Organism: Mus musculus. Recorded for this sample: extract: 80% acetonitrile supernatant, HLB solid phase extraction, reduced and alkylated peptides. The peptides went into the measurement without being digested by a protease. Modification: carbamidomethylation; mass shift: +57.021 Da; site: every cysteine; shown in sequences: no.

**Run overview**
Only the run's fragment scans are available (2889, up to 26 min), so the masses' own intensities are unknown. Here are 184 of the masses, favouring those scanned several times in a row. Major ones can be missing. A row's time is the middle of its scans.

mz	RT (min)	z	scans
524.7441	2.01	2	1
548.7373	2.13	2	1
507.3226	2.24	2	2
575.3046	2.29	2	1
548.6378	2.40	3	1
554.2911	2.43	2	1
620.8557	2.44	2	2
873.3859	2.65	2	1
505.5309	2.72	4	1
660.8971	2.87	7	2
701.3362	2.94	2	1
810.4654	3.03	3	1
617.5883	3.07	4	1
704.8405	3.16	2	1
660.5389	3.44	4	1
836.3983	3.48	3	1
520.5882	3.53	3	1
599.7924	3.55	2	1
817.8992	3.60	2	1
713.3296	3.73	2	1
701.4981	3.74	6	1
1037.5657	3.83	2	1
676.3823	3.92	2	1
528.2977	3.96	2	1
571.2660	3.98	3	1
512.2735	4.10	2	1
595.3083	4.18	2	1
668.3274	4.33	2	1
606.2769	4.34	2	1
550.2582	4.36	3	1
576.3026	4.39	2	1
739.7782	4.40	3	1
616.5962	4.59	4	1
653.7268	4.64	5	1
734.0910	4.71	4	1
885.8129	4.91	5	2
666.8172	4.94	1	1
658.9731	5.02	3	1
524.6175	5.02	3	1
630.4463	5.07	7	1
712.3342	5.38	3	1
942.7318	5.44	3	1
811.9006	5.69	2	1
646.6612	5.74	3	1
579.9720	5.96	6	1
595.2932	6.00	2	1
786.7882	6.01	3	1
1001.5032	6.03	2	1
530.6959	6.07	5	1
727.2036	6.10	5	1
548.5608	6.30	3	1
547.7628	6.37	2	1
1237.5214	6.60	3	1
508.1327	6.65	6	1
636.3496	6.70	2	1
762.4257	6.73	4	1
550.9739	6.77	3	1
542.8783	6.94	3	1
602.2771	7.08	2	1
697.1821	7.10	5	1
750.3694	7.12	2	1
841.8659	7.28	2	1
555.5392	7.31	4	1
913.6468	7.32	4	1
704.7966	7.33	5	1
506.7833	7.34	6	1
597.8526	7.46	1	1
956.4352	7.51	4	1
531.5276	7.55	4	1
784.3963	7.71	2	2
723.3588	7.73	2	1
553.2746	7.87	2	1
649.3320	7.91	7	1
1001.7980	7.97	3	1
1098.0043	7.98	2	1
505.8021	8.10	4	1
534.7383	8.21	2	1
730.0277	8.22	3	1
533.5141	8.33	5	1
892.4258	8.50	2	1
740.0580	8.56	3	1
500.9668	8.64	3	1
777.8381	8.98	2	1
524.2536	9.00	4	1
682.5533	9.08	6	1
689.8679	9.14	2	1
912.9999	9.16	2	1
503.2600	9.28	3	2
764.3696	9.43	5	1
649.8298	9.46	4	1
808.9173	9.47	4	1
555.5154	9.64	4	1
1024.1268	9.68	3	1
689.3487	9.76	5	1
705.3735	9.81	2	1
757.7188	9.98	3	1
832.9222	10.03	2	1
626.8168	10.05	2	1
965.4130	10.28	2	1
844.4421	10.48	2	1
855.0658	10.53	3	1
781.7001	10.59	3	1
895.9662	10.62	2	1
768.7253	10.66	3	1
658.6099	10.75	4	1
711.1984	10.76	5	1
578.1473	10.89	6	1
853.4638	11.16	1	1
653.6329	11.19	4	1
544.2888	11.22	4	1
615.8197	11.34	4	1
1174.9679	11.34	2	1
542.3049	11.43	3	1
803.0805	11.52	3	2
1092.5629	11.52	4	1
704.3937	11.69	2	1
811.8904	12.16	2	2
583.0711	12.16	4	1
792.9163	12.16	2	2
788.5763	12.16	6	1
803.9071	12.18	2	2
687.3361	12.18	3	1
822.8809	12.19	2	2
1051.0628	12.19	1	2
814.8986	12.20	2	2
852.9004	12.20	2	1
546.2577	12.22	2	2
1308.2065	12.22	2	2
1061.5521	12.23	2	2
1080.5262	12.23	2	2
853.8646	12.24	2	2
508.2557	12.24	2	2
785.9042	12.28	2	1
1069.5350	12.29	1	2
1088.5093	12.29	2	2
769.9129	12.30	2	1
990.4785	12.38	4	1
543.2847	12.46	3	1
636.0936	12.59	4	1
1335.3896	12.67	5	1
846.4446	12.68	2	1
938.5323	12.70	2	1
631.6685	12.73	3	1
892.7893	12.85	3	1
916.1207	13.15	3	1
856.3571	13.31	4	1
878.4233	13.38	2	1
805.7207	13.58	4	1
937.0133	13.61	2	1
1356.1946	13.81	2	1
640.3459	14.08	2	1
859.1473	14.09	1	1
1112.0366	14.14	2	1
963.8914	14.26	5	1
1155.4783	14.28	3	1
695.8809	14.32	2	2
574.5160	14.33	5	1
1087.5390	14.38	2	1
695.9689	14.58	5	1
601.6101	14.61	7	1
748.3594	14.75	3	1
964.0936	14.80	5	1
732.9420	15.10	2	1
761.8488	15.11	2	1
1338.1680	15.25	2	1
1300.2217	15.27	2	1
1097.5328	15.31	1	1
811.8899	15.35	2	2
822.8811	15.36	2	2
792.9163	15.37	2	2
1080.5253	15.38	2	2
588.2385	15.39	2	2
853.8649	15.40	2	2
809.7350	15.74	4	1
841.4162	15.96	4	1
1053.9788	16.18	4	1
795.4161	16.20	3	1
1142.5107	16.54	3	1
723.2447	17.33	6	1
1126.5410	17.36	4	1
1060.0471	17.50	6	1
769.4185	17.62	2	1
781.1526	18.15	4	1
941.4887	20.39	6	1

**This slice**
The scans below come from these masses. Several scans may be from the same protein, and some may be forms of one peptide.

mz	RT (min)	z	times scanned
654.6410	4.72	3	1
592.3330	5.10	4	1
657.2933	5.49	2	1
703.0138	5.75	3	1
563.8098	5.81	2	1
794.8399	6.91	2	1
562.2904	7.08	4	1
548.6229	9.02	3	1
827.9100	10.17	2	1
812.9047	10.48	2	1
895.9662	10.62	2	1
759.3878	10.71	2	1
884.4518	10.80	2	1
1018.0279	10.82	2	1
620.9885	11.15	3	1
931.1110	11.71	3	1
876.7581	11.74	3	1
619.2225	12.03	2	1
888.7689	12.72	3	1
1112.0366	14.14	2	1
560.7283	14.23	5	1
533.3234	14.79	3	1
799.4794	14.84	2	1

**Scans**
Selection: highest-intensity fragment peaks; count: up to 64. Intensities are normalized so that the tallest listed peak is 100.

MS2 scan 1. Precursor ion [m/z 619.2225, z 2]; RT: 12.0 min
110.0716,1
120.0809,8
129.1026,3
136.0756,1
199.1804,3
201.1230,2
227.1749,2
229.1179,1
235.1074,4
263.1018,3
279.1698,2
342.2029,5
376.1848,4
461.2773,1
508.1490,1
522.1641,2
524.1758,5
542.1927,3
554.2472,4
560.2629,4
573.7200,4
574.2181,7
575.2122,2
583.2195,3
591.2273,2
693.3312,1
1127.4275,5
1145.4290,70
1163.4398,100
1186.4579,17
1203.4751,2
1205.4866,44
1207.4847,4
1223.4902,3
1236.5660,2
First choice: none found

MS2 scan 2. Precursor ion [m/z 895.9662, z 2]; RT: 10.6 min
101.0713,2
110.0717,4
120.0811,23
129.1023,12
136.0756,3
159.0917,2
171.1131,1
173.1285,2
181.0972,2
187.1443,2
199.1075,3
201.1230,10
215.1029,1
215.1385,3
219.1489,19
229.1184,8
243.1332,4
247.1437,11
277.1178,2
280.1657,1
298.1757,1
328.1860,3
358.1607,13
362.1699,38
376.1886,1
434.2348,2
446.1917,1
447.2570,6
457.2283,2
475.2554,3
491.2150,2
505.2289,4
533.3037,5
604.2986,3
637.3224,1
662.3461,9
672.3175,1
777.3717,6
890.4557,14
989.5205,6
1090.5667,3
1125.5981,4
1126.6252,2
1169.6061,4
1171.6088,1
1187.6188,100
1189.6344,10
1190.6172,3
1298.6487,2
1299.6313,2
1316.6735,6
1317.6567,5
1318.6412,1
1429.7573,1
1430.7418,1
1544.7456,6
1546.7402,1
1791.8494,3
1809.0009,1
First choice: FVDLEPTVIDEVRTGT
Match confidence: confident, 99%
What each peak is:
| m/z | ion |
|---|---|
| 434.2348 | y4+ |
| 533.3037 | y5+ |
| 662.3461 | y6+ |
| 777.3717 | y7+ |
| 890.4557 | y8+ |
| 989.5205 | y9+ |
| 1090.5667 | y10+ |
| 1187.6188 | y11+ |
| 1316.6735 | y12+ |
| 1429.7573 | y13+ |
| 247.1437 | b2+ |
| 362.1699 | b3+ |
| 475.2554 | b4+ |
| 604.2986 | b5+ |
| 1169.6061 | y11-H2O+ |
| 1298.6487 | y12-H2O+ |
| 1299.6313 | y12-NH3+ |
| 219.1489 | a2+ |
| 447.2570 | a4+ |
| 171.1131 | internal-PT-CO |
| 173.1285 | internal-TV-CO |
| 181.0972 | internal-PT-H2O |
| 199.1075 | internal-PT |
| 201.1230 | internal-TV |
| 215.1029 | internal-VD |
| 215.1385 | internal-LE-CO |
| 229.1184 | internal-DL |
| 243.1332 | internal-LE |
| 280.1657 | internal-PTV-H2O |
| 298.1757 | internal-PTV |
| 328.1860 | internal-VDL |
| 358.1607 | internal-DLE |
| 457.2283 | internal-VDLE |
| 120.0811 | immonium F |

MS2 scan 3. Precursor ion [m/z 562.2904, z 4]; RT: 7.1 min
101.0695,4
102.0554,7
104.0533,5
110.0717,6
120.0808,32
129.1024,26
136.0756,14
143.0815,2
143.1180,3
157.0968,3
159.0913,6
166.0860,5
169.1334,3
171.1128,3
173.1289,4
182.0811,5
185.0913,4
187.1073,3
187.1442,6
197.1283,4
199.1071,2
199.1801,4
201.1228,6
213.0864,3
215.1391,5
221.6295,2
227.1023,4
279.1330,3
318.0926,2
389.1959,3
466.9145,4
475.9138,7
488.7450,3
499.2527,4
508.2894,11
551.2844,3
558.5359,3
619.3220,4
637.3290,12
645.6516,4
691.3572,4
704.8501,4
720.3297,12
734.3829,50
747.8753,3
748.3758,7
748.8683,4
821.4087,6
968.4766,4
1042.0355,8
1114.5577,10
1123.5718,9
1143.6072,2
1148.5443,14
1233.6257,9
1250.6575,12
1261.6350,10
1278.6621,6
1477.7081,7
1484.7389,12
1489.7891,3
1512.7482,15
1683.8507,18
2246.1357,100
First choice: [+42.0106]-SRRYDSRTTIFSPEGRLY
Match confidence: confident, 99%
What each peak is:
| m/z | ion |
|---|---|
| 182.0811 | y1+ |
| 508.2894 | y4+ |
| 637.3290 | y5+ |
| 734.3829 | y6+ |
| 821.4087 | y7+ |
| 968.4766 | y8+ |
| 221.6295 | b3++ |
| 720.3297 | b5+ |
| 389.1959 | b9+++ |
| 1278.6621 | b10+ |
| 475.9138 | b11+++ |
| 1512.7482 | b12+ |
| 619.3220 | y5-H2O+ |
| 1148.5443 | b9-NH3+ |
| 1261.6350 | b10-NH3+ |
| 704.8501 | b11-NH3++ |
| 747.8753 | b12-H2O++ |
| 748.3758 | b12-NH3++ |
| 102.0554 | a1+ |
| 1250.6575 | a10+ |
| 1123.5718 | p++ |
| 2246.1357 | p+ |
| 157.0968 | internal-SP-CO |
| 185.0913 | internal-SP |
| 187.1442 | internal-TI-CO |
| 197.1283 | internal-TI-H2O |
| 199.1071 | internal-PE-CO |
| 215.1391 | internal-TI |
| 227.1023 | internal-PE |
| 120.0808 | immonium F |
| 136.0756 | immonium Y |

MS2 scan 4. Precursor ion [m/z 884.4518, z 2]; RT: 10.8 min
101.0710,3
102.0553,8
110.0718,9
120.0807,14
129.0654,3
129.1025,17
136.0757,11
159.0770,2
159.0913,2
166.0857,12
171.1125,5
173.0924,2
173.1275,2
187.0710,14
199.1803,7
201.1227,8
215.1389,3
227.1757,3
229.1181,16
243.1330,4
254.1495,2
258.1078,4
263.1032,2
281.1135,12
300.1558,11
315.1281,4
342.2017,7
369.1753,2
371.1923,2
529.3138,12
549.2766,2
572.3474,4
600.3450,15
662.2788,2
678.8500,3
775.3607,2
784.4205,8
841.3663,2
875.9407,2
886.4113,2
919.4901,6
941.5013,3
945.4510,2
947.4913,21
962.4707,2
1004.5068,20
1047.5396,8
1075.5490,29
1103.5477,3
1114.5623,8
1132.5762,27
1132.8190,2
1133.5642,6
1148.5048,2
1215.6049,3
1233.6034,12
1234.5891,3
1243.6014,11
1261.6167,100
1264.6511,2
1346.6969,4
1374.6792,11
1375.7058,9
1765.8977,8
First choice: LGTTRAPSYGAGELLDF
Match confidence: confident, 99%
What each peak is:
| m/z | ion |
|---|---|
| 166.0857 | y1+ |
| 281.1135 | y2+ |
| 171.1125 | b2+ |
| 529.3138 | b5+ |
| 600.3450 | b6+ |
| 784.4205 | b8+ |
| 947.4913 | b9+ |
| 1004.5068 | b10+ |
| 1075.5490 | b11+ |
| 1132.5762 | b12+ |
| 1261.6167 | b13+ |
| 1374.6792 | b14+ |
| 263.1032 | y2-H2O+ |
| 254.1495 | b3-H2O+ |
| 1114.5623 | b12-H2O+ |
| 1243.6014 | b13-H2O+ |
| 678.8500 | b14-H2O++ |
| 572.3474 | a6+ |
| 1346.6969 | a14+ |
| 875.9407 | p-NH3++ |
| 101.0710 | internal-GA-CO |
| 129.0654 | internal-GA |
| 159.0770 | internal-GT |
| 187.0710 | internal-GE |
| 199.1803 | internal-LL-CO |
| 201.1227 | internal-LD-CO |
| 215.1389 | internal-EL-CO |
| 227.1757 | internal-LL |
| 229.1181 | internal-LD |
| 243.1330 | internal-EL |
| 258.1078 | internal-AGE |
| 300.1558 | internal-GEL |
| 315.1281 | internal-GAGE |
| 342.2017 | internal-LLD |
| 371.1923 | internal-AGEL |
| 102.0553 | immonium E |
| 120.0807 | immonium F |
| 136.0757 | immonium Y |

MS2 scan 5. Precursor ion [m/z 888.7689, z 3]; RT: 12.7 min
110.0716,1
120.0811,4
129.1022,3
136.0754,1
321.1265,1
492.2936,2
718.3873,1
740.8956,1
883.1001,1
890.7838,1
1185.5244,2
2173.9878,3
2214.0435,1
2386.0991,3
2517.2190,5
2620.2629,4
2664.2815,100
First choice: [+42.0106]-MFLTRSEYDRGVNTFSPEGRLF
Match confidence: possible, 60%
Other possibilities: anything else - possible, 40%
What each peak is:
| m/z | ion |
|---|---|
| 492.2936 | y4+ |
| 718.3873 | y6+ |
| 321.1265 | b2+ |
| 1185.5244 | b9+ |
| 2214.0435 | y19-NH3+ |
| 2664.2815 | p+ |
| 120.0811 | immonium F |
| 136.0754 | immonium Y |

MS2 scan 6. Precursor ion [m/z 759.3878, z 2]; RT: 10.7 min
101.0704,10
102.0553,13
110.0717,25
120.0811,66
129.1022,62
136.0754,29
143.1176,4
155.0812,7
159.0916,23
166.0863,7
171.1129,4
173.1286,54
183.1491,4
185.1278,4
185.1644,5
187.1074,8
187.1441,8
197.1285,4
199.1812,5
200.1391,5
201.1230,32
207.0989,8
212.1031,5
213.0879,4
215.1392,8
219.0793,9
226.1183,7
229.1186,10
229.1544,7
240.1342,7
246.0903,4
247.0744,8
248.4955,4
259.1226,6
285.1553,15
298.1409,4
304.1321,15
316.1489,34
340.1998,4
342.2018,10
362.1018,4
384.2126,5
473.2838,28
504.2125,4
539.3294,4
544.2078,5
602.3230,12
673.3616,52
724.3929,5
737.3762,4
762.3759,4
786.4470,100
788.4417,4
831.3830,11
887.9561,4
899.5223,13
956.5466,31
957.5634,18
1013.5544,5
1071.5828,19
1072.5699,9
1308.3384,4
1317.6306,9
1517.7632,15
First choice: SLDMDGIIAEVRAQ
Match confidence: confident, 99%
What each peak is:
| m/z | ion |
|---|---|
| 473.2838 | y4+ |
| 602.3230 | y5+ |
| 673.3616 | y6+ |
| 786.4470 | y7+ |
| 899.5223 | y8+ |
| 956.5466 | y9+ |
| 1071.5828 | y10+ |
| 1317.6306 | y12+ |
| 201.1230 | b2+ |
| 316.1489 | b3+ |
| 298.1409 | b3-H2O+ |
| 544.2078 | b5-H2O+ |
| 173.1286 | a2+ |
| 1517.7632 | p+ |
| 143.1176 | internal-GI-CO |
| 171.1129 | internal-GI |
| 185.1278 | internal-IA |
| 219.0793 | internal-DM-CO |
| 229.1186 | internal-LD |
| 247.0744 | internal-DM |
| 362.1018 | internal-DMD |
| 101.0704 | immonium Q |
| 102.0553 | immonium E |

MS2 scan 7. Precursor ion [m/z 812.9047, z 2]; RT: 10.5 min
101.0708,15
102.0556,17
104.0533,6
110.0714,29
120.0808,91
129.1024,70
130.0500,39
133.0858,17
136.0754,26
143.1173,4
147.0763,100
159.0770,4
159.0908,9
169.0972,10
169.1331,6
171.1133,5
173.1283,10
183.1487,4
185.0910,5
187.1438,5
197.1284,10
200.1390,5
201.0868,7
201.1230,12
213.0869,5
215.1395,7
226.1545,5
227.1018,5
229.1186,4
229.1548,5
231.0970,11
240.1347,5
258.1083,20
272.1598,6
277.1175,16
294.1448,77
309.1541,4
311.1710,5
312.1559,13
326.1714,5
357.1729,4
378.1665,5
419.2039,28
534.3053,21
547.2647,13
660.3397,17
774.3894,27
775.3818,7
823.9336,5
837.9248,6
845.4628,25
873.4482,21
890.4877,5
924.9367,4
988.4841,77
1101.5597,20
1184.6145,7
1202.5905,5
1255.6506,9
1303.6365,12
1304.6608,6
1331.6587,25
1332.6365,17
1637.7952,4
First choice: RFDGALNVDLTEFQ
Match confidence: confident, 99%
What each peak is:
| m/z | ion |
|---|---|
| 147.0763 | y1+ |
| 294.1448 | y2+ |
| 419.2039 | b3+ |
| 547.2647 | b5+ |
| 660.3397 | b6+ |
| 774.3894 | b7+ |
| 988.4841 | b9+ |
| 1101.5597 | b10+ |
| 1331.6587 | b12+ |
| 130.0500 | y1-NH3+ |
| 277.1175 | y2-NH3+ |
| 1184.6145 | b11-H2O+ |
| 187.1438 | internal-LT-CO |
| 197.1284 | internal-LT-H2O |
| 201.1230 | internal-DL-CO |
| 213.0869 | internal-TE-H2O |
| 215.1395 | internal-LT |
| 229.1186 | internal-DL |
| 231.0970 | internal-TE |
| 378.1665 | internal-TEF |
| 101.0708 | immonium Q |
| 102.0556 | immonium E |
| 120.0808 | immonium F |

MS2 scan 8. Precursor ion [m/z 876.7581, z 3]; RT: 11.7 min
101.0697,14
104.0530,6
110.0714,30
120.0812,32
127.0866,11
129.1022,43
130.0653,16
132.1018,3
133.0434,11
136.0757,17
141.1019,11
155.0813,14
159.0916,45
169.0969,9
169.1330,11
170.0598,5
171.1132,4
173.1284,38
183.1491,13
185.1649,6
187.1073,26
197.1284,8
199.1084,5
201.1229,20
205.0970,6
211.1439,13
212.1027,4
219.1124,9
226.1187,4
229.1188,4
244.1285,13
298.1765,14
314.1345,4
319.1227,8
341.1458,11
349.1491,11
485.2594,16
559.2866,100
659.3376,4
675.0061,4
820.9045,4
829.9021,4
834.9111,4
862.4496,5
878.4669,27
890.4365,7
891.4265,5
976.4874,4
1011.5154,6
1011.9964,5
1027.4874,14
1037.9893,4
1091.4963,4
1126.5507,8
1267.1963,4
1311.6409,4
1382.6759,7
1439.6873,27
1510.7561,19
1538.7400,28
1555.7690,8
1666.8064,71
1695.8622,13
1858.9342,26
First choice: MRECISIHVGQAGVQIGNACWEL
Match confidence: probable, 90%
What each peak is:
| m/z | ion |
|---|---|
| 132.1018 | y1+ |
| 890.4365 | b7+ |
| 1027.4874 | b8+ |
| 1126.5507 | b9+ |
| 1311.6409 | b11+ |
| 1382.6759 | b12+ |
| 1439.6873 | b13+ |
| 1538.7400 | b14+ |
| 1666.8064 | b15+ |
| 1011.5154 | b19++ |
| 101.0697 | immonium Q |
| 104.0530 | immonium M |
| 110.0714 | immonium H |
| 133.0434 | immonium C(cam) |
| 159.0916 | immonium W |

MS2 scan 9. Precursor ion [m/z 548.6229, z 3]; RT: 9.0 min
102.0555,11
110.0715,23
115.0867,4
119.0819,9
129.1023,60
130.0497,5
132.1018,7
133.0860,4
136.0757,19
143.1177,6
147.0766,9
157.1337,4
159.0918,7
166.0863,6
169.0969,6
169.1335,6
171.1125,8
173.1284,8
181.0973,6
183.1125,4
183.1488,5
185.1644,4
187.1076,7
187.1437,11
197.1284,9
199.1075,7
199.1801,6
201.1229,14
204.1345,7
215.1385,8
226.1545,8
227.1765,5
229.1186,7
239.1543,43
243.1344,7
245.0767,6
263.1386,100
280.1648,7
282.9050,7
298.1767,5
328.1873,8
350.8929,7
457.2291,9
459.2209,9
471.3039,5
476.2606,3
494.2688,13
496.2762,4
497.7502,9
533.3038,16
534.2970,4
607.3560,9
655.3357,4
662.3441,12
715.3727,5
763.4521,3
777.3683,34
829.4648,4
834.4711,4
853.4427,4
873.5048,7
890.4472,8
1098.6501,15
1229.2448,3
Relative to scan 2, this peptide measures about 147.07 Da lighter. The peaks in common include scan 2's y5+, y6+, y7+ and y8+. Moved by the same mass: that scan's b4+ to 328.1873 (b3+ here), b5+ to 457.2291 (b4+ here).
First choice: VDLEPTVIDEVRTGT
Match confidence: confident, 99%
What each peak is:
| m/z | ion |
|---|---|
| 533.3038 | y5+ |
| 662.3441 | y6+ |
| 777.3683 | y7+ |
| 890.4472 | y8+ |
| 715.3727 | y13++ |
| 328.1873 | b3+ |
| 457.2291 | b4+ |
| 655.3357 | b6+ |
| 102.0555 | y1-H2O+ |
| 187.1076 | a2+ |

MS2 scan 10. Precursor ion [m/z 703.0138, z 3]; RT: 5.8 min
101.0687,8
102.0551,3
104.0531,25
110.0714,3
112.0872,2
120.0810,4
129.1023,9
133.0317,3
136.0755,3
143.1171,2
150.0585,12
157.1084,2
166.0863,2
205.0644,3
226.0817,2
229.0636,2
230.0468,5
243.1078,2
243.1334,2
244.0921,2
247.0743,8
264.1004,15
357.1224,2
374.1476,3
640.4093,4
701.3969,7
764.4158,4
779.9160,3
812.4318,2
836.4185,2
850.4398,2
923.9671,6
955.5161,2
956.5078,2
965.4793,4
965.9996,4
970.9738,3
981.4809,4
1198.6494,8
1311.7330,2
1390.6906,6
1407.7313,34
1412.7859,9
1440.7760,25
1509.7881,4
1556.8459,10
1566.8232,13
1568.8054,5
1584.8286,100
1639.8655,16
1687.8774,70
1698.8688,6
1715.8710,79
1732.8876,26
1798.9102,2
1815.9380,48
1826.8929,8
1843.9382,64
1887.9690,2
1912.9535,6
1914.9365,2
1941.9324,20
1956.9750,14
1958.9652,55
First choice: RKLLEGEESRLESGMQNM
Match confidence: confident, 99%
What each peak is:
| m/z | ion |
|---|---|
| 150.0585 | y1+ |
| 264.1004 | y2+ |
| 640.4093 | b5+ |
| 955.5161 | b8+ |
| 1198.6494 | b10+ |
| 1311.7330 | b11+ |
| 1440.7760 | b12+ |
| 1584.8286 | b14+ |
| 1715.8710 | b15+ |
| 1843.9382 | b16+ |
| 247.0743 | y2-NH3+ |
| 374.1476 | y3-H2O+ |
| 1509.7881 | b13-H2O+ |
| 1566.8232 | b14-H2O+ |
| 1826.8929 | b16-NH3+ |
| 970.9738 | b17-NH3++ |
| 1412.7859 | a12+ |
| 1687.8774 | a15+ |
| 1815.9380 | a16+ |
| 243.1078 | internal-QN |
| 243.1334 | internal-LE |
| 102.0551 | immonium E |
| 104.0531 | immonium M |
| 112.0872 | immonium R-NH3 |

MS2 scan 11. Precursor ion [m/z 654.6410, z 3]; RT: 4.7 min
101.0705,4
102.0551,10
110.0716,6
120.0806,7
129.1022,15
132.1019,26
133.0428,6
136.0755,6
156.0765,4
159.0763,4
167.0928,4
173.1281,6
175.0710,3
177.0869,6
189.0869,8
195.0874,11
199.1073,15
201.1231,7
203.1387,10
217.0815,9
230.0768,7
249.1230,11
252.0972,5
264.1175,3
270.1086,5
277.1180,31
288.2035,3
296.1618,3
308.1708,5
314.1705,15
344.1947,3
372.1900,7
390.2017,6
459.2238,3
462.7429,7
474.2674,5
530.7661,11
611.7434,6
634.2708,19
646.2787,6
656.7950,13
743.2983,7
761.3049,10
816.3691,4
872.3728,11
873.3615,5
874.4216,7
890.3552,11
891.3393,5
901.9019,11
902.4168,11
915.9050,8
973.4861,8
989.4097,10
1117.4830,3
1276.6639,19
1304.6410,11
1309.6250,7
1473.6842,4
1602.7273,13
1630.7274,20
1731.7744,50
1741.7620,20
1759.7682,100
First choice: EGSRTDDEVVQREEEAI
Match confidence: confident, 99%
What each peak is:
| m/z | ion |
|---|---|
| 132.1019 | y1+ |
| 203.1387 | y2+ |
| 874.4216 | y7+ |
| 973.4861 | y8+ |
| 646.2787 | b6+ |
| 761.3049 | b7+ |
| 890.3552 | b8+ |
| 989.4097 | b9+ |
| 1630.7274 | b14+ |
| 1759.7682 | b15+ |
| 915.9050 | b16++ |
| 314.1705 | y3-H2O+ |
| 743.2983 | b7-H2O+ |
| 1741.7620 | b15-H2O+ |
| 102.0551 | a1+ |
| 159.0763 | a2+ |
| 1602.7273 | a14+ |
| 1731.7744 | a15+ |
| 101.0705 | immonium Q |

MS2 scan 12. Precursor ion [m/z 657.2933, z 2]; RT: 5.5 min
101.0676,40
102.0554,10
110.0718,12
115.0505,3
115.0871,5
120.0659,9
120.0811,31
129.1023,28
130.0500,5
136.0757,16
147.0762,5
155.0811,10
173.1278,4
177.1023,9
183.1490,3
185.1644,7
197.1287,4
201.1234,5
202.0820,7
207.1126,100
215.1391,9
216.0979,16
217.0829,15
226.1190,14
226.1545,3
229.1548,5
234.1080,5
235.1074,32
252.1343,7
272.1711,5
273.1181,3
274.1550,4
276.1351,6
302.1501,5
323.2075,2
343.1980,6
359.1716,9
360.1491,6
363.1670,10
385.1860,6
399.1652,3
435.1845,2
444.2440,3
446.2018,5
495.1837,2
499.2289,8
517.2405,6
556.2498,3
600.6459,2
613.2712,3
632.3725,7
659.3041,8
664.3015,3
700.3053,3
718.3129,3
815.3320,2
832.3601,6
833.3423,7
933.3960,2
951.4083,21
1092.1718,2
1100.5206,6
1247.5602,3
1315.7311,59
First choice: SFQPGFGSAGGSNT
Match confidence: confident, 99%
What each peak is:
| m/z | ion |
|---|---|
| 120.0659 | y1+ |
| 234.1080 | y2+ |
| 435.1845 | y5+ |
| 951.4083 | y11+ |
| 235.1074 | b2+ |
| 363.1670 | b3+ |
| 517.2405 | b5+ |
| 664.3015 | b6+ |
| 102.0554 | y1-H2O+ |
| 216.0979 | y2-H2O+ |
| 217.0829 | y2-NH3+ |
| 360.1491 | y4-H2O+ |
| 933.3960 | y11-H2O+ |
| 499.2289 | b5-H2O+ |
| 207.1126 | a2+ |
| 115.0505 | internal-GG |
| 155.0811 | internal-PG |
| 202.0820 | internal-SN |
| 226.1190 | internal-QP |
| 273.1181 | internal-GSAG |
| 276.1351 | internal-FQ |
| 302.1501 | internal-PGF |
| 359.1716 | internal-PGFG |
| 446.2018 | internal-PGFGS |
| 120.0811 | immonium F |

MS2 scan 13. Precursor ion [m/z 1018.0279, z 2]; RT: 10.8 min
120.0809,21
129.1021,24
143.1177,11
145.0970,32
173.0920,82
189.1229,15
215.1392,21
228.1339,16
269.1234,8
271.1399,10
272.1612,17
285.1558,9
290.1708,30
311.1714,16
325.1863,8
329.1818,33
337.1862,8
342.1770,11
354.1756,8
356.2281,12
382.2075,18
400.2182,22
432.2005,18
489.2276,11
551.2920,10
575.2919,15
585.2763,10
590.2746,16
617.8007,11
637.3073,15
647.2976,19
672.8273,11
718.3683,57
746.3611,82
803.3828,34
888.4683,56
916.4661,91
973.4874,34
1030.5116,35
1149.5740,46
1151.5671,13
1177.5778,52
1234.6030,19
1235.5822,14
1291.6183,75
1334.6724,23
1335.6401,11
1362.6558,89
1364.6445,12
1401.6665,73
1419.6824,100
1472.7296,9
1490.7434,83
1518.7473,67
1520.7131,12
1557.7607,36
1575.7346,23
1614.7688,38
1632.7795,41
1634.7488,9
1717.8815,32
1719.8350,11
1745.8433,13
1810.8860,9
First choice: RGSMGTGVGLGGFGGAGVGGITAV
Match confidence: confident, 99%
What each peak is:
| m/z | ion |
|---|---|
| 189.1229 | y2+ |
| 290.1708 | y3+ |
| 432.2005 | b4+ |
| 489.2276 | b5+ |
| 590.2746 | b6+ |
| 647.2976 | b7+ |
| 746.3611 | b8+ |
| 803.3828 | b9+ |
| 916.4661 | b10+ |
| 973.4874 | b11+ |
| 1030.5116 | b12+ |
| 1177.5778 | b13+ |
| 1234.6030 | b14+ |
| 617.8007 | b14++ |
| 1291.6183 | b15+ |
| 1362.6558 | b16+ |
| 1419.6824 | b17+ |
| 1518.7473 | b18+ |
| 1632.7795 | b20+ |
| 272.1612 | y3-H2O+ |
| 637.3073 | b15-H2O++ |
| 672.8273 | b16-H2O++ |
| 1401.6665 | b17-H2O+ |
| 1557.7607 | b19-H2O+ |
| 1614.7688 | b20-H2O+ |
| 718.3683 | a8+ |
| 888.4683 | a10+ |
| 1490.7434 | a18+ |
| 145.0970 | internal-TA-CO |
| 173.0920 | internal-TA |
| 215.1392 | internal-IT |
| 228.1339 | internal-GLG |
| 271.1399 | internal-GVGG |
| 285.1558 | internal-GLGG |
| 329.1818 | internal-GGIT |
| 120.0809 | immonium F |

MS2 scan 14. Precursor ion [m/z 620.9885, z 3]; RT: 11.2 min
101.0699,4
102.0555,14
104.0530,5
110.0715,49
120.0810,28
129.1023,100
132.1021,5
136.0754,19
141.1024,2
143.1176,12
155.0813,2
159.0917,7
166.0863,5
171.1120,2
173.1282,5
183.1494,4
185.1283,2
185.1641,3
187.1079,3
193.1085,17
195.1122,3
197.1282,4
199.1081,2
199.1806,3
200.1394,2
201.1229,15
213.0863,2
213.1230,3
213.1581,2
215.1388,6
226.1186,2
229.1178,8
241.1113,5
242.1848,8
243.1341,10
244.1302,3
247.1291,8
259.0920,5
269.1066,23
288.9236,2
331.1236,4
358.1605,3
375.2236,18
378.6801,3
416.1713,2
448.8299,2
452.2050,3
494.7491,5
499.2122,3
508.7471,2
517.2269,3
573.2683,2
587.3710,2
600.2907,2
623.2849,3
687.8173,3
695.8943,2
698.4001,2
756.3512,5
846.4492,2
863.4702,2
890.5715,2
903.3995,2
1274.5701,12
First choice: HMFTKEELEEVIKDI
Match confidence: confident, 99%
What each peak is:
| m/z | ion |
|---|---|
| 132.1021 | y1+ |
| 247.1291 | y2+ |
| 375.2236 | y3+ |
| 587.3710 | y5+ |
| 269.1066 | b2+ |
| 416.1713 | b3+ |
| 517.2269 | b4+ |
| 903.3995 | b7+ |
| 452.2050 | b7++ |
| 508.7471 | b8++ |
| 573.2683 | b9++ |
| 1274.5701 | b10+ |
| 229.1178 | y2-H2O+ |
| 499.2122 | b4-H2O+ |
| 756.3512 | b6-H2O+ |
| 378.6801 | b6-H2O++ |
| 241.1113 | a2+ |
| 358.1605 | internal-EEV |
| 102.0555 | immonium E |
| 104.0530 | immonium M |
| 110.0715 | immonium H |
| 120.0810 | immonium F |

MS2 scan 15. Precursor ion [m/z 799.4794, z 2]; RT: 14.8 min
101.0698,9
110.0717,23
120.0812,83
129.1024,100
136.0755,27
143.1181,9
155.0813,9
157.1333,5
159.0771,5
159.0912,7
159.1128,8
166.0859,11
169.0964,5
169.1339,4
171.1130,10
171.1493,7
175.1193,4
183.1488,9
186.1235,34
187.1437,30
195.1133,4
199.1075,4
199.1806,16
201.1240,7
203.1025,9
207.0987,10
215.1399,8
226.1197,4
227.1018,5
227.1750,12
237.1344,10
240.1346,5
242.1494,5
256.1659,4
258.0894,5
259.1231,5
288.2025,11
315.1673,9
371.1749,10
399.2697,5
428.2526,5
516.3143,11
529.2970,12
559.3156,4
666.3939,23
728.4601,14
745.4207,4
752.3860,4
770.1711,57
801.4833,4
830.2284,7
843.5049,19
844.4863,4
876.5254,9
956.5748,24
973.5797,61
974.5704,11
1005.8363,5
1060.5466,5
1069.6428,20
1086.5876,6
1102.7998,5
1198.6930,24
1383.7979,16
First choice: TIGKEIIDLVLDRI
Match confidence: confident, 99%
What each peak is:
| m/z | ion |
|---|---|
| 288.2025 | y2+ |
| 516.3143 | y4+ |
| 728.4601 | y6+ |
| 843.5049 | y7+ |
| 956.5748 | y8+ |
| 1069.6428 | y9+ |
| 1198.6930 | y10+ |
| 1383.7979 | y12+ |
| 215.1399 | b2+ |
| 529.2970 | b5+ |
| 187.1437 | a2+ |
| 315.1673 | internal-GKE |
| 428.2526 | internal-IGKE |

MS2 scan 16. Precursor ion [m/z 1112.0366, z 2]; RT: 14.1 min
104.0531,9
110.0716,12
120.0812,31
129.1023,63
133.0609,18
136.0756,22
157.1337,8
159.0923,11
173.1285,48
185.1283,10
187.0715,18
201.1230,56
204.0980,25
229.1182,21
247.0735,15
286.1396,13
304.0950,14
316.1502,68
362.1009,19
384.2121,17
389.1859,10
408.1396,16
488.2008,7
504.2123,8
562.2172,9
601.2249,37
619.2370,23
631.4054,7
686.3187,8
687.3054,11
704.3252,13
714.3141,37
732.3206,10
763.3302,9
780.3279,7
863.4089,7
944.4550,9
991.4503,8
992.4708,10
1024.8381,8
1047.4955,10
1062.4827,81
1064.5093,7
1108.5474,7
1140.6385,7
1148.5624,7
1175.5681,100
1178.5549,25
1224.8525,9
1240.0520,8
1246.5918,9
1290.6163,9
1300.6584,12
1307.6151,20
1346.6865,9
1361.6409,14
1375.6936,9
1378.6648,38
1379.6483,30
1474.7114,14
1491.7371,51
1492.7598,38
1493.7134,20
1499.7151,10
Against scan 6, this peptide measures about 705.30 Da heavier. Shared peaks include that scan's b2+ and b3+. Shifted by that mass: scan 6's y5+ to 1307.6151 (y11+ here), y6+ to 1378.6648 (y12+ here), y7+ to 1491.7371 (y13+ here).
First choice: SLDMDGIIAEVRAQYEDIAN
Match confidence: confident, 99%
What each peak is:
| m/z | ion |
|---|---|
| 133.0609 | y1+ |
| 204.0980 | y2+ |
| 1307.6151 | y11+ |
| 1378.6648 | y12+ |
| 1491.7371 | y13+ |
| 201.1230 | b2+ |
| 316.1502 | b3+ |
| 562.2172 | b5+ |
| 619.2370 | b6+ |
| 732.3206 | b7+ |
| 1300.6584 | b12+ |
| 187.0715 | y2-NH3+ |
| 1062.4827 | y9-NH3+ |
| 1361.6409 | y12-NH3+ |
| 1474.7114 | y13-NH3+ |
| 601.2249 | b6-H2O+ |
| 714.3141 | b7-H2O+ |
| 173.1285 | a2+ |
| 704.3252 | a7+ |
| 157.1337 | internal-IA-CO |
| 185.1283 | internal-IA |
| 229.1182 | internal-LD |
| 247.0735 | internal-DM |
| 286.1396 | internal-DGI |
| 304.0950 | internal-MDG |
| 362.1009 | internal-DMD |
| 408.1396 | internal-YED |
| 104.0531 | immonium M |
| 136.0756 | immonium Y |

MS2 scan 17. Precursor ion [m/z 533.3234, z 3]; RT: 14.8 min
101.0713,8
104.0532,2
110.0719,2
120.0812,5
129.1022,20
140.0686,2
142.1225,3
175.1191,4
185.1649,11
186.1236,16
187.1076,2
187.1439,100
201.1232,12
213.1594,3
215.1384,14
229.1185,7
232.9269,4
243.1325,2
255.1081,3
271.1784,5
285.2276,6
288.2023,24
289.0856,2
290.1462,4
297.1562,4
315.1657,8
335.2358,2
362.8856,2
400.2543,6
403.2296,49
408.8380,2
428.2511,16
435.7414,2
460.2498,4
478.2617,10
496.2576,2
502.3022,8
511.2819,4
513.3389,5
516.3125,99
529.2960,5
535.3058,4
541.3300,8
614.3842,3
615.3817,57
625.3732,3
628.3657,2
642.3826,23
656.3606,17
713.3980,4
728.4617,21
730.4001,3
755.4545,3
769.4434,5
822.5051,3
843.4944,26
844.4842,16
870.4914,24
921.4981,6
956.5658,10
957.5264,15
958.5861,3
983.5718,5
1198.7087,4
Same neutral mass as scan 15, at another charge and at about the same time. Recurring here: scan 15's b2+, b5+, y2+, y4+, y6+, y7+, y8+ and y10+.
First choice: TIGKEIIDLVLDRI
Match confidence: confident, 99%
What each peak is:
| m/z | ion |
|---|---|
| 288.2023 | y2+ |
| 403.2296 | y3+ |
| 516.3125 | y4+ |
| 615.3817 | y5+ |
| 728.4617 | y6+ |
| 843.4944 | y7+ |
| 956.5658 | y8+ |
| 1198.7087 | y10+ |
| 215.1384 | b2+ |
| 400.2543 | b4+ |
| 529.2960 | b5+ |
| 642.3826 | b6+ |
| 755.4545 | b7+ |
| 870.4914 | b8+ |
| 983.5718 | b9+ |
| 271.1784 | y2-NH3+ |
| 511.2819 | b5-H2O+ |
| 187.1439 | a2+ |
| 614.3842 | a6+ |
| 185.1649 | internal-LV-CO |
| 186.1236 | internal-GK |
| 201.1232 | internal-ID-CO |
| 213.1594 | internal-LV |
| 229.1185 | internal-ID |
| 243.1325 | internal-EI |
| 297.1562 | internal-GKE-H2O |
| 315.1657 | internal-GKE |
| 428.2511 | internal-IGKE |

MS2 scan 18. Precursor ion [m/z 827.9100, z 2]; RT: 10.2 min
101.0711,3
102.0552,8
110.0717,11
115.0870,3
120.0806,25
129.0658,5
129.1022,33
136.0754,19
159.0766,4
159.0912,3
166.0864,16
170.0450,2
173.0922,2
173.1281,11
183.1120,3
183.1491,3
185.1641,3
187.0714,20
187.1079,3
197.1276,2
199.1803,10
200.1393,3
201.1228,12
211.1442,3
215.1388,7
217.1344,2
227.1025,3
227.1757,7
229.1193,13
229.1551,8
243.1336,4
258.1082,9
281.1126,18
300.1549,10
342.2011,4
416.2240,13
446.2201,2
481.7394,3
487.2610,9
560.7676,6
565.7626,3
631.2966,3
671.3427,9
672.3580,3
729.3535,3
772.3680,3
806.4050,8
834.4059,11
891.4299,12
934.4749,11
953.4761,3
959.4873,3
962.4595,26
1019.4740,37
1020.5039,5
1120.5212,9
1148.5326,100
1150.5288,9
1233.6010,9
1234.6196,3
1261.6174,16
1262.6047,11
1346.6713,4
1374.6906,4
Relative to scan 4, the neutral mass is about 113.08 Da lighter. The peaks in common include that scan's y1+ and y2+. Shifted by that mass: scan 4's b5+ to 416.2240 (b4+ here), b6+ to 487.2610 (b5+ here), b8+ to 671.3427 (b7+ here), b9+ to 834.4059 (b8+ here), b10+ to 891.4299 (b9+ here).
First choice: GTTRAPSYGAGELLDF
Match confidence: confident, 99%
What each peak is:
| m/z | ion |
|---|---|
| 166.0864 | y1+ |
| 281.1126 | y2+ |
| 159.0766 | b2+ |
| 416.2240 | b4+ |
| 487.2610 | b5+ |
| 671.3427 | b7+ |
| 834.4059 | b8+ |
| 891.4299 | b9+ |
| 446.2201 | b9++ |
| 962.4595 | b10+ |
| 481.7394 | b10++ |
| 1019.4740 | b11+ |
| 1148.5326 | b12+ |
| 1261.6174 | b13+ |
| 1374.6906 | b14+ |
| 1150.5288 | y11-H2O+ |
| 565.7626 | b12-H2O++ |
| 934.4749 | a10+ |
| 101.0711 | internal-GA-CO |
| 129.0658 | internal-GA |
| 187.0714 | internal-GE |
| 199.1803 | internal-LL-CO |
| 201.1228 | internal-LD-CO |
| 215.1388 | internal-EL-CO |
| 227.1757 | internal-LL |
| 229.1193 | internal-LD |
| 243.1336 | internal-EL |
| 258.1082 | internal-AGE |
| 300.1549 | internal-GEL |
| 342.2011 | internal-LLD |
| 102.0552 | immonium E |
| 120.0806 | immonium F |
| 136.0754 | immonium Y |

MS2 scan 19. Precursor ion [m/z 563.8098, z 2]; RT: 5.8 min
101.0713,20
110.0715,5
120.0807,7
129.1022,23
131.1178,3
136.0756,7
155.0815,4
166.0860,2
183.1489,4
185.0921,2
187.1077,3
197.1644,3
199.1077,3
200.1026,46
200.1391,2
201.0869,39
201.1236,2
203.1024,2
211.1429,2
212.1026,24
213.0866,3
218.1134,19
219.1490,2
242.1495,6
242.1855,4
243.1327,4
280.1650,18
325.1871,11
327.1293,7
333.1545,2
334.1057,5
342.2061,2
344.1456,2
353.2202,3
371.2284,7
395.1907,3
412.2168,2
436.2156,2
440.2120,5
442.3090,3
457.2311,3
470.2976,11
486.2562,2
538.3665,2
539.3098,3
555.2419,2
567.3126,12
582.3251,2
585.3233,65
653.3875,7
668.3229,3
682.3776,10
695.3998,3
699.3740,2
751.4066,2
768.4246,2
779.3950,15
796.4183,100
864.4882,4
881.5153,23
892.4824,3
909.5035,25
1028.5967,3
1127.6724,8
First choice: KLEVDPNIQA
Match confidence: confident, 98%
What each peak is:
| m/z | ion |
|---|---|
| 218.1134 | y2+ |
| 242.1855 | b2+ |
| 371.2284 | b3+ |
| 470.2976 | b4+ |
| 585.3233 | b5+ |
| 682.3776 | b6+ |
| 796.4183 | b7+ |
| 909.5035 | b8+ |
| 200.1026 | y2-H2O+ |
| 201.0869 | y2-NH3+ |
| 353.2202 | b3-H2O+ |
| 567.3126 | b5-H2O+ |
| 779.3950 | b7-NH3+ |
| 892.4824 | b8-NH3+ |
| 768.4246 | a7+ |
| 185.0921 | internal-DP-CO |
| 212.1026 | internal-PN |
| 213.0866 | internal-DP |
| 242.1495 | internal-IQ |
| 243.1327 | internal-LE |
| 325.1871 | internal-PNI |
| 327.1293 | internal-DPN |
| 344.1456 | internal-EVD |
| 440.2120 | internal-DPNI |
| 457.2311 | internal-LEVD |
| 101.0713 | immonium Q |

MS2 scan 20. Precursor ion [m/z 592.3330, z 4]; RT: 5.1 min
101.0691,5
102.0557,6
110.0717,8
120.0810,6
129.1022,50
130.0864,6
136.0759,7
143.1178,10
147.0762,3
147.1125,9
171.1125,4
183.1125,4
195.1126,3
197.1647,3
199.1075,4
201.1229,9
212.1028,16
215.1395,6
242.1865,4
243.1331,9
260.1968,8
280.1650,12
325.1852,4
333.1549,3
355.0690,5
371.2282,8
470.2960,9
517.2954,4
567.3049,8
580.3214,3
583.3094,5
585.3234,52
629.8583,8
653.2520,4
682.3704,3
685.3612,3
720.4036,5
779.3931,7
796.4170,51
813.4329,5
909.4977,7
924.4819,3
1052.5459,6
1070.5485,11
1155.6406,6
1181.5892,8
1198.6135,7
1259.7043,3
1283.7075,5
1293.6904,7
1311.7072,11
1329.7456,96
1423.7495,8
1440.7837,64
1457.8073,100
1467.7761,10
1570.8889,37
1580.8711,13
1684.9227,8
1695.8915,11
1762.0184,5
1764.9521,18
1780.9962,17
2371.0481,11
Against scan 19, this peptide measures about 1239.70 Da heavier. Shared peaks include that scan's b2+, b3+, b4+, b5+, b6+, b7+ and b8+. Moved by the same mass: that scan's y2+ to 1457.8073 (y12+ here).
First choice: KLEVDPNIQAVRTQEKEQIK
Match confidence: confident, 99%
What each peak is:
| m/z | ion |
|---|---|
| 147.1125 | y1+ |
| 260.1968 | y2+ |
| 517.2954 | y4+ |
| 580.3214 | y9++ |
| 629.8583 | y10++ |
| 1329.7456 | y11+ |
| 1457.8073 | y12+ |
| 1570.8889 | y13+ |
| 1684.9227 | y14+ |
| 242.1865 | b2+ |
| 371.2282 | b3+ |
| 470.2960 | b4+ |
| 585.3234 | b5+ |
| 682.3704 | b6+ |
| 796.4170 | b7+ |
| 909.4977 | b8+ |
| 129.1022 | y1-H2O+ |
| 130.0864 | y1-NH3+ |
| 1440.7837 | y12-NH3+ |
| 720.4036 | y12-H2O++ |
| 1764.9521 | y15-NH3+ |
| 779.3931 | b7-NH3+ |
| 143.1178 | internal-AV-CO |
| 171.1125 | internal-AV |
| 212.1028 | internal-PN |
| 215.1395 | internal-LE-CO |
| 243.1331 | internal-LE |
| 325.1852 | internal-PNI |
| 102.0557 | immonium E |

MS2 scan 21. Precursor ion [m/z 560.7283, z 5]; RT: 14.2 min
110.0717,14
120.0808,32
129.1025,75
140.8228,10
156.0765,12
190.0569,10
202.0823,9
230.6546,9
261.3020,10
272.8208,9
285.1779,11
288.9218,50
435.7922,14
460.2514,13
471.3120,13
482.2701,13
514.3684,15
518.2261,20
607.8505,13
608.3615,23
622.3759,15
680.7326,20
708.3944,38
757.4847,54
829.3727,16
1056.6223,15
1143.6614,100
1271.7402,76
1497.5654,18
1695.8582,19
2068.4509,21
First choice: KNKEIFLRELISNASDALDKIRLI
Match confidence: probable, 90%
What each peak is:
| m/z | ion |
|---|---|
| 514.3684 | y4+ |
| 757.4847 | y6+ |
| 435.7922 | y7++ |
| 471.3120 | y8++ |
| 1056.6223 | y9+ |
| 1143.6614 | y10+ |
| 607.8505 | y11++ |
| 708.3944 | y13++ |
| 680.7326 | y18+++ |
| 1271.7402 | b10+ |
| 482.2701 | b4-H2O+ |
| 202.0823 | internal-SN |
| 120.0808 | immonium F |

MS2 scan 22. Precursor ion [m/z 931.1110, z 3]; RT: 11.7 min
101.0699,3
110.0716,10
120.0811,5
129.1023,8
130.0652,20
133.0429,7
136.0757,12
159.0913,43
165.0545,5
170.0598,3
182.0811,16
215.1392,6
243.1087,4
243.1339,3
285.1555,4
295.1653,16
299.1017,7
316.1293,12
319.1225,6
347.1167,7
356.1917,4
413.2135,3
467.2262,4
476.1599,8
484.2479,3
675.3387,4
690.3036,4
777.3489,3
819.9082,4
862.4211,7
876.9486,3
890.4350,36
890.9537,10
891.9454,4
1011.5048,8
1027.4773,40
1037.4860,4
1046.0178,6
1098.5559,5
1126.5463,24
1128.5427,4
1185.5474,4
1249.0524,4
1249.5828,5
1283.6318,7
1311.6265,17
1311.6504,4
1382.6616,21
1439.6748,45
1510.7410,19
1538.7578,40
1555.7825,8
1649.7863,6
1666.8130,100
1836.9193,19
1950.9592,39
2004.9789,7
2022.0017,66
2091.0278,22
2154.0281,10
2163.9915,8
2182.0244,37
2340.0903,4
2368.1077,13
Against scan 8, the neutral mass is about 163.06 Da heavier. Shared peaks include scan 8's b8+, b9+, b11+, b12+, b13+, b14+, b15+ and b19++. Shifted by that mass: scan 8's y1+ to 295.1653 (y2+ here).
First choice: MRECISIHVGQAGVQIGNACWELY
Match confidence: confident, 99%
What each peak is:
| m/z | ion |
|---|---|
| 182.0811 | y1+ |
| 295.1653 | y2+ |
| 690.3036 | b5+ |
| 1027.4773 | b8+ |
| 1126.5463 | b9+ |
| 1311.6265 | b11+ |
| 1382.6616 | b12+ |
| 1439.6748 | b13+ |
| 1538.7578 | b14+ |
| 1666.8130 | b15+ |
| 1836.9193 | b17+ |
| 1950.9592 | b18+ |
| 2022.0017 | b19+ |
| 1011.5048 | b19++ |
| 2182.0244 | b20+ |
| 2368.1077 | b21+ |
| 1649.7863 | b15-NH3+ |
| 2004.9789 | b19-NH3+ |
| 1098.5559 | a9+ |
| 1283.6318 | a11+ |
| 2154.0281 | a20+ |
| 215.1392 | internal-EL-CO |
| 243.1087 | internal-GNA |
| 243.1339 | internal-EL |
| 285.1555 | internal-VGQ |
| 316.1293 | internal-WE |
| 319.1225 | internal-CW-CO |
| 347.1167 | internal-CW |
| 356.1917 | internal-VGQA |
| 413.2135 | internal-QIGN |
| 476.1599 | internal-CWE |
| 101.0699 | immonium Q |
| 110.0716 | immonium H |
| 133.0429 | immonium C(cam) |
| 136.0757 | immonium Y |
| 159.0913 | immonium W |

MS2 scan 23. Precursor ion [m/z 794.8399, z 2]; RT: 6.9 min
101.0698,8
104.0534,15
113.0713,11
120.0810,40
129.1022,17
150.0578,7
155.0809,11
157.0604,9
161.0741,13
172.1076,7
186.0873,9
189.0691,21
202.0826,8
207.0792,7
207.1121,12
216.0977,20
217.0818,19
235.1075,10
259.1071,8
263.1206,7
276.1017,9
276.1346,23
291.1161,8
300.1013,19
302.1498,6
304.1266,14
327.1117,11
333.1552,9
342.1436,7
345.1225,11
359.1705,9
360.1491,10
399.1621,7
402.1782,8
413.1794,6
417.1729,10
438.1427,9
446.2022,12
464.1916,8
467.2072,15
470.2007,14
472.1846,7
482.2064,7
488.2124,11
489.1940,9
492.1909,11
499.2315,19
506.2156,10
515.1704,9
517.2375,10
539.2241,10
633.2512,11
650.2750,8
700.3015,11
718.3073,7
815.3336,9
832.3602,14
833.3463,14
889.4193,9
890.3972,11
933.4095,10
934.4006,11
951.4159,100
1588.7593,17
First choice: GMSSFQPGFGSAGGSNT
Match confidence: probable, 90%
What each peak is:
| m/z | ion |
|---|---|
| 506.2156 | y6+ |
| 650.2750 | y8+ |
| 951.4159 | y11+ |
| 189.0691 | b2+ |
| 276.1017 | b3+ |
| 216.0977 | y2-H2O+ |
| 217.0818 | y2-NH3+ |
| 360.1491 | y4-H2O+ |
| 417.1729 | y5-H2O+ |
| 488.2124 | y6-H2O+ |
| 489.1940 | y6-NH3+ |
| 633.2512 | y8-NH3+ |
| 933.4095 | y11-H2O+ |
| 934.4006 | y11-NH3+ |
| 345.1225 | b4-H2O+ |
| 492.1909 | b5-H2O+ |
| 161.0741 | a2+ |
| 155.0809 | internal-PG |
| 186.0873 | internal-AGG |
| 202.0826 | internal-SN |
| 207.1121 | internal-SF-CO |
| 235.1075 | internal-SF |
| 276.1346 | internal-FQ |
| 302.1498 | internal-PGF |
| 359.1705 | internal-PGFG |
| 446.2022 | internal-PGFGS |
| 517.2375 | internal-PGFGSA |
| 101.0698 | immonium Q |
| 104.0534 | immonium M |
| 120.0810 | immonium F |

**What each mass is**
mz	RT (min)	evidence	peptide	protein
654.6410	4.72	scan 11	EGSRTDDEVVQREEEAI	Hsp90b1
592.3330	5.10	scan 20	KLEVDPNIQAVRTQEKEQIK	Krt8 (or a close relative)
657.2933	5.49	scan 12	SFQPGFGSAGGSNT	Krt8 (or a close relative)
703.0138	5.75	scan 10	RKLLEGEESRLESGMQNM	Krt8 (or a close relative)
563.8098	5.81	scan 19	KLEVDPNIQA	Krt8 (or a close relative)
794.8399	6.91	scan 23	GMSSFQPGFGSAGGSNT	Krt8 (or a close relative)
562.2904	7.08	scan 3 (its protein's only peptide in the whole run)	[+42.0106]-SRRYDSRTTIFSPEGRLY	Psma4 (rests on one peptide)
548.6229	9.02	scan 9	VDLEPTVIDEVRTGT	Tuba1b (or a close relative)
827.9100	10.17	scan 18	GTTRAPSYGAGELLDF	Des
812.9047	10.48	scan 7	RFDGALNVDLTEFQ	Tuba1b (or a close relative)
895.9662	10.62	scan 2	FVDLEPTVIDEVRTGT	Tuba1b (or a close relative)
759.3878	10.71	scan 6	SLDMDGIIAEVRAQ	Krt8 (or a close relative)
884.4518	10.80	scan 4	LGTTRAPSYGAGELLDF	Des
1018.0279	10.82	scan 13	RGSMGTGVGLGGFGGAGVGGITAV	Krt8 (or a close relative)
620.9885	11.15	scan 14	HMFTKEELEEVIKDI	Psma5
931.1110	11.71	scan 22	MRECISIHVGQAGVQIGNACWELY	Tuba1b (or a close relative)
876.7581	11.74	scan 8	MRECISIHVGQAGVQIGNACWEL	Tuba1b (or a close relative)
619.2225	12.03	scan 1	unknown	-
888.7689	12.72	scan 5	[+42.0106]-MFLTRSEYDRGVNTFSPEGRLF (uncertain)	Psma5, if the peptide is right
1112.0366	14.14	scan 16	SLDMDGIIAEVRAQYEDIAN	Krt8 (or a close relative)
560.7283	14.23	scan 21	KNKEIFLRELISNASDALDKIRLI	Hsp90b1
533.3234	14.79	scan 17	TIGKEIIDLVLDRI	Tuba1b (or a close relative)
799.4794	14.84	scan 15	TIGKEIIDLVLDRI	Tuba1b (or a close relative)

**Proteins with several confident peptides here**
- Scans 2, 7, 8, 9, 15, 17 and 22: 6 peptides of Tubulin alpha-1B chain (Tuba1b, P05213). These scans cover residues 1-24, 67-82, 109-122 and 243-256 of its 451 residues. Each could also come from a close relative.
- Scans 4 and 18: 2 peptides of Desmin (Des, P31001). These scans cover residues 74-90 of its 469 residues.
- Scans 6, 10, 12, 13, 16, 19, 20 and 23: 8 peptides of Keratin, type II cytoskeletal 8 (Krt8, P11679). These scans cover residues 49-72, 83-102, 259-278, 398-415 and 444-460 of its 490 residues.
- Scans 11 and 21: 2 peptides of Endoplasmin (Hsp90b1, P08113). These scans cover residues 40-56 and 95-118 of its 802 residues.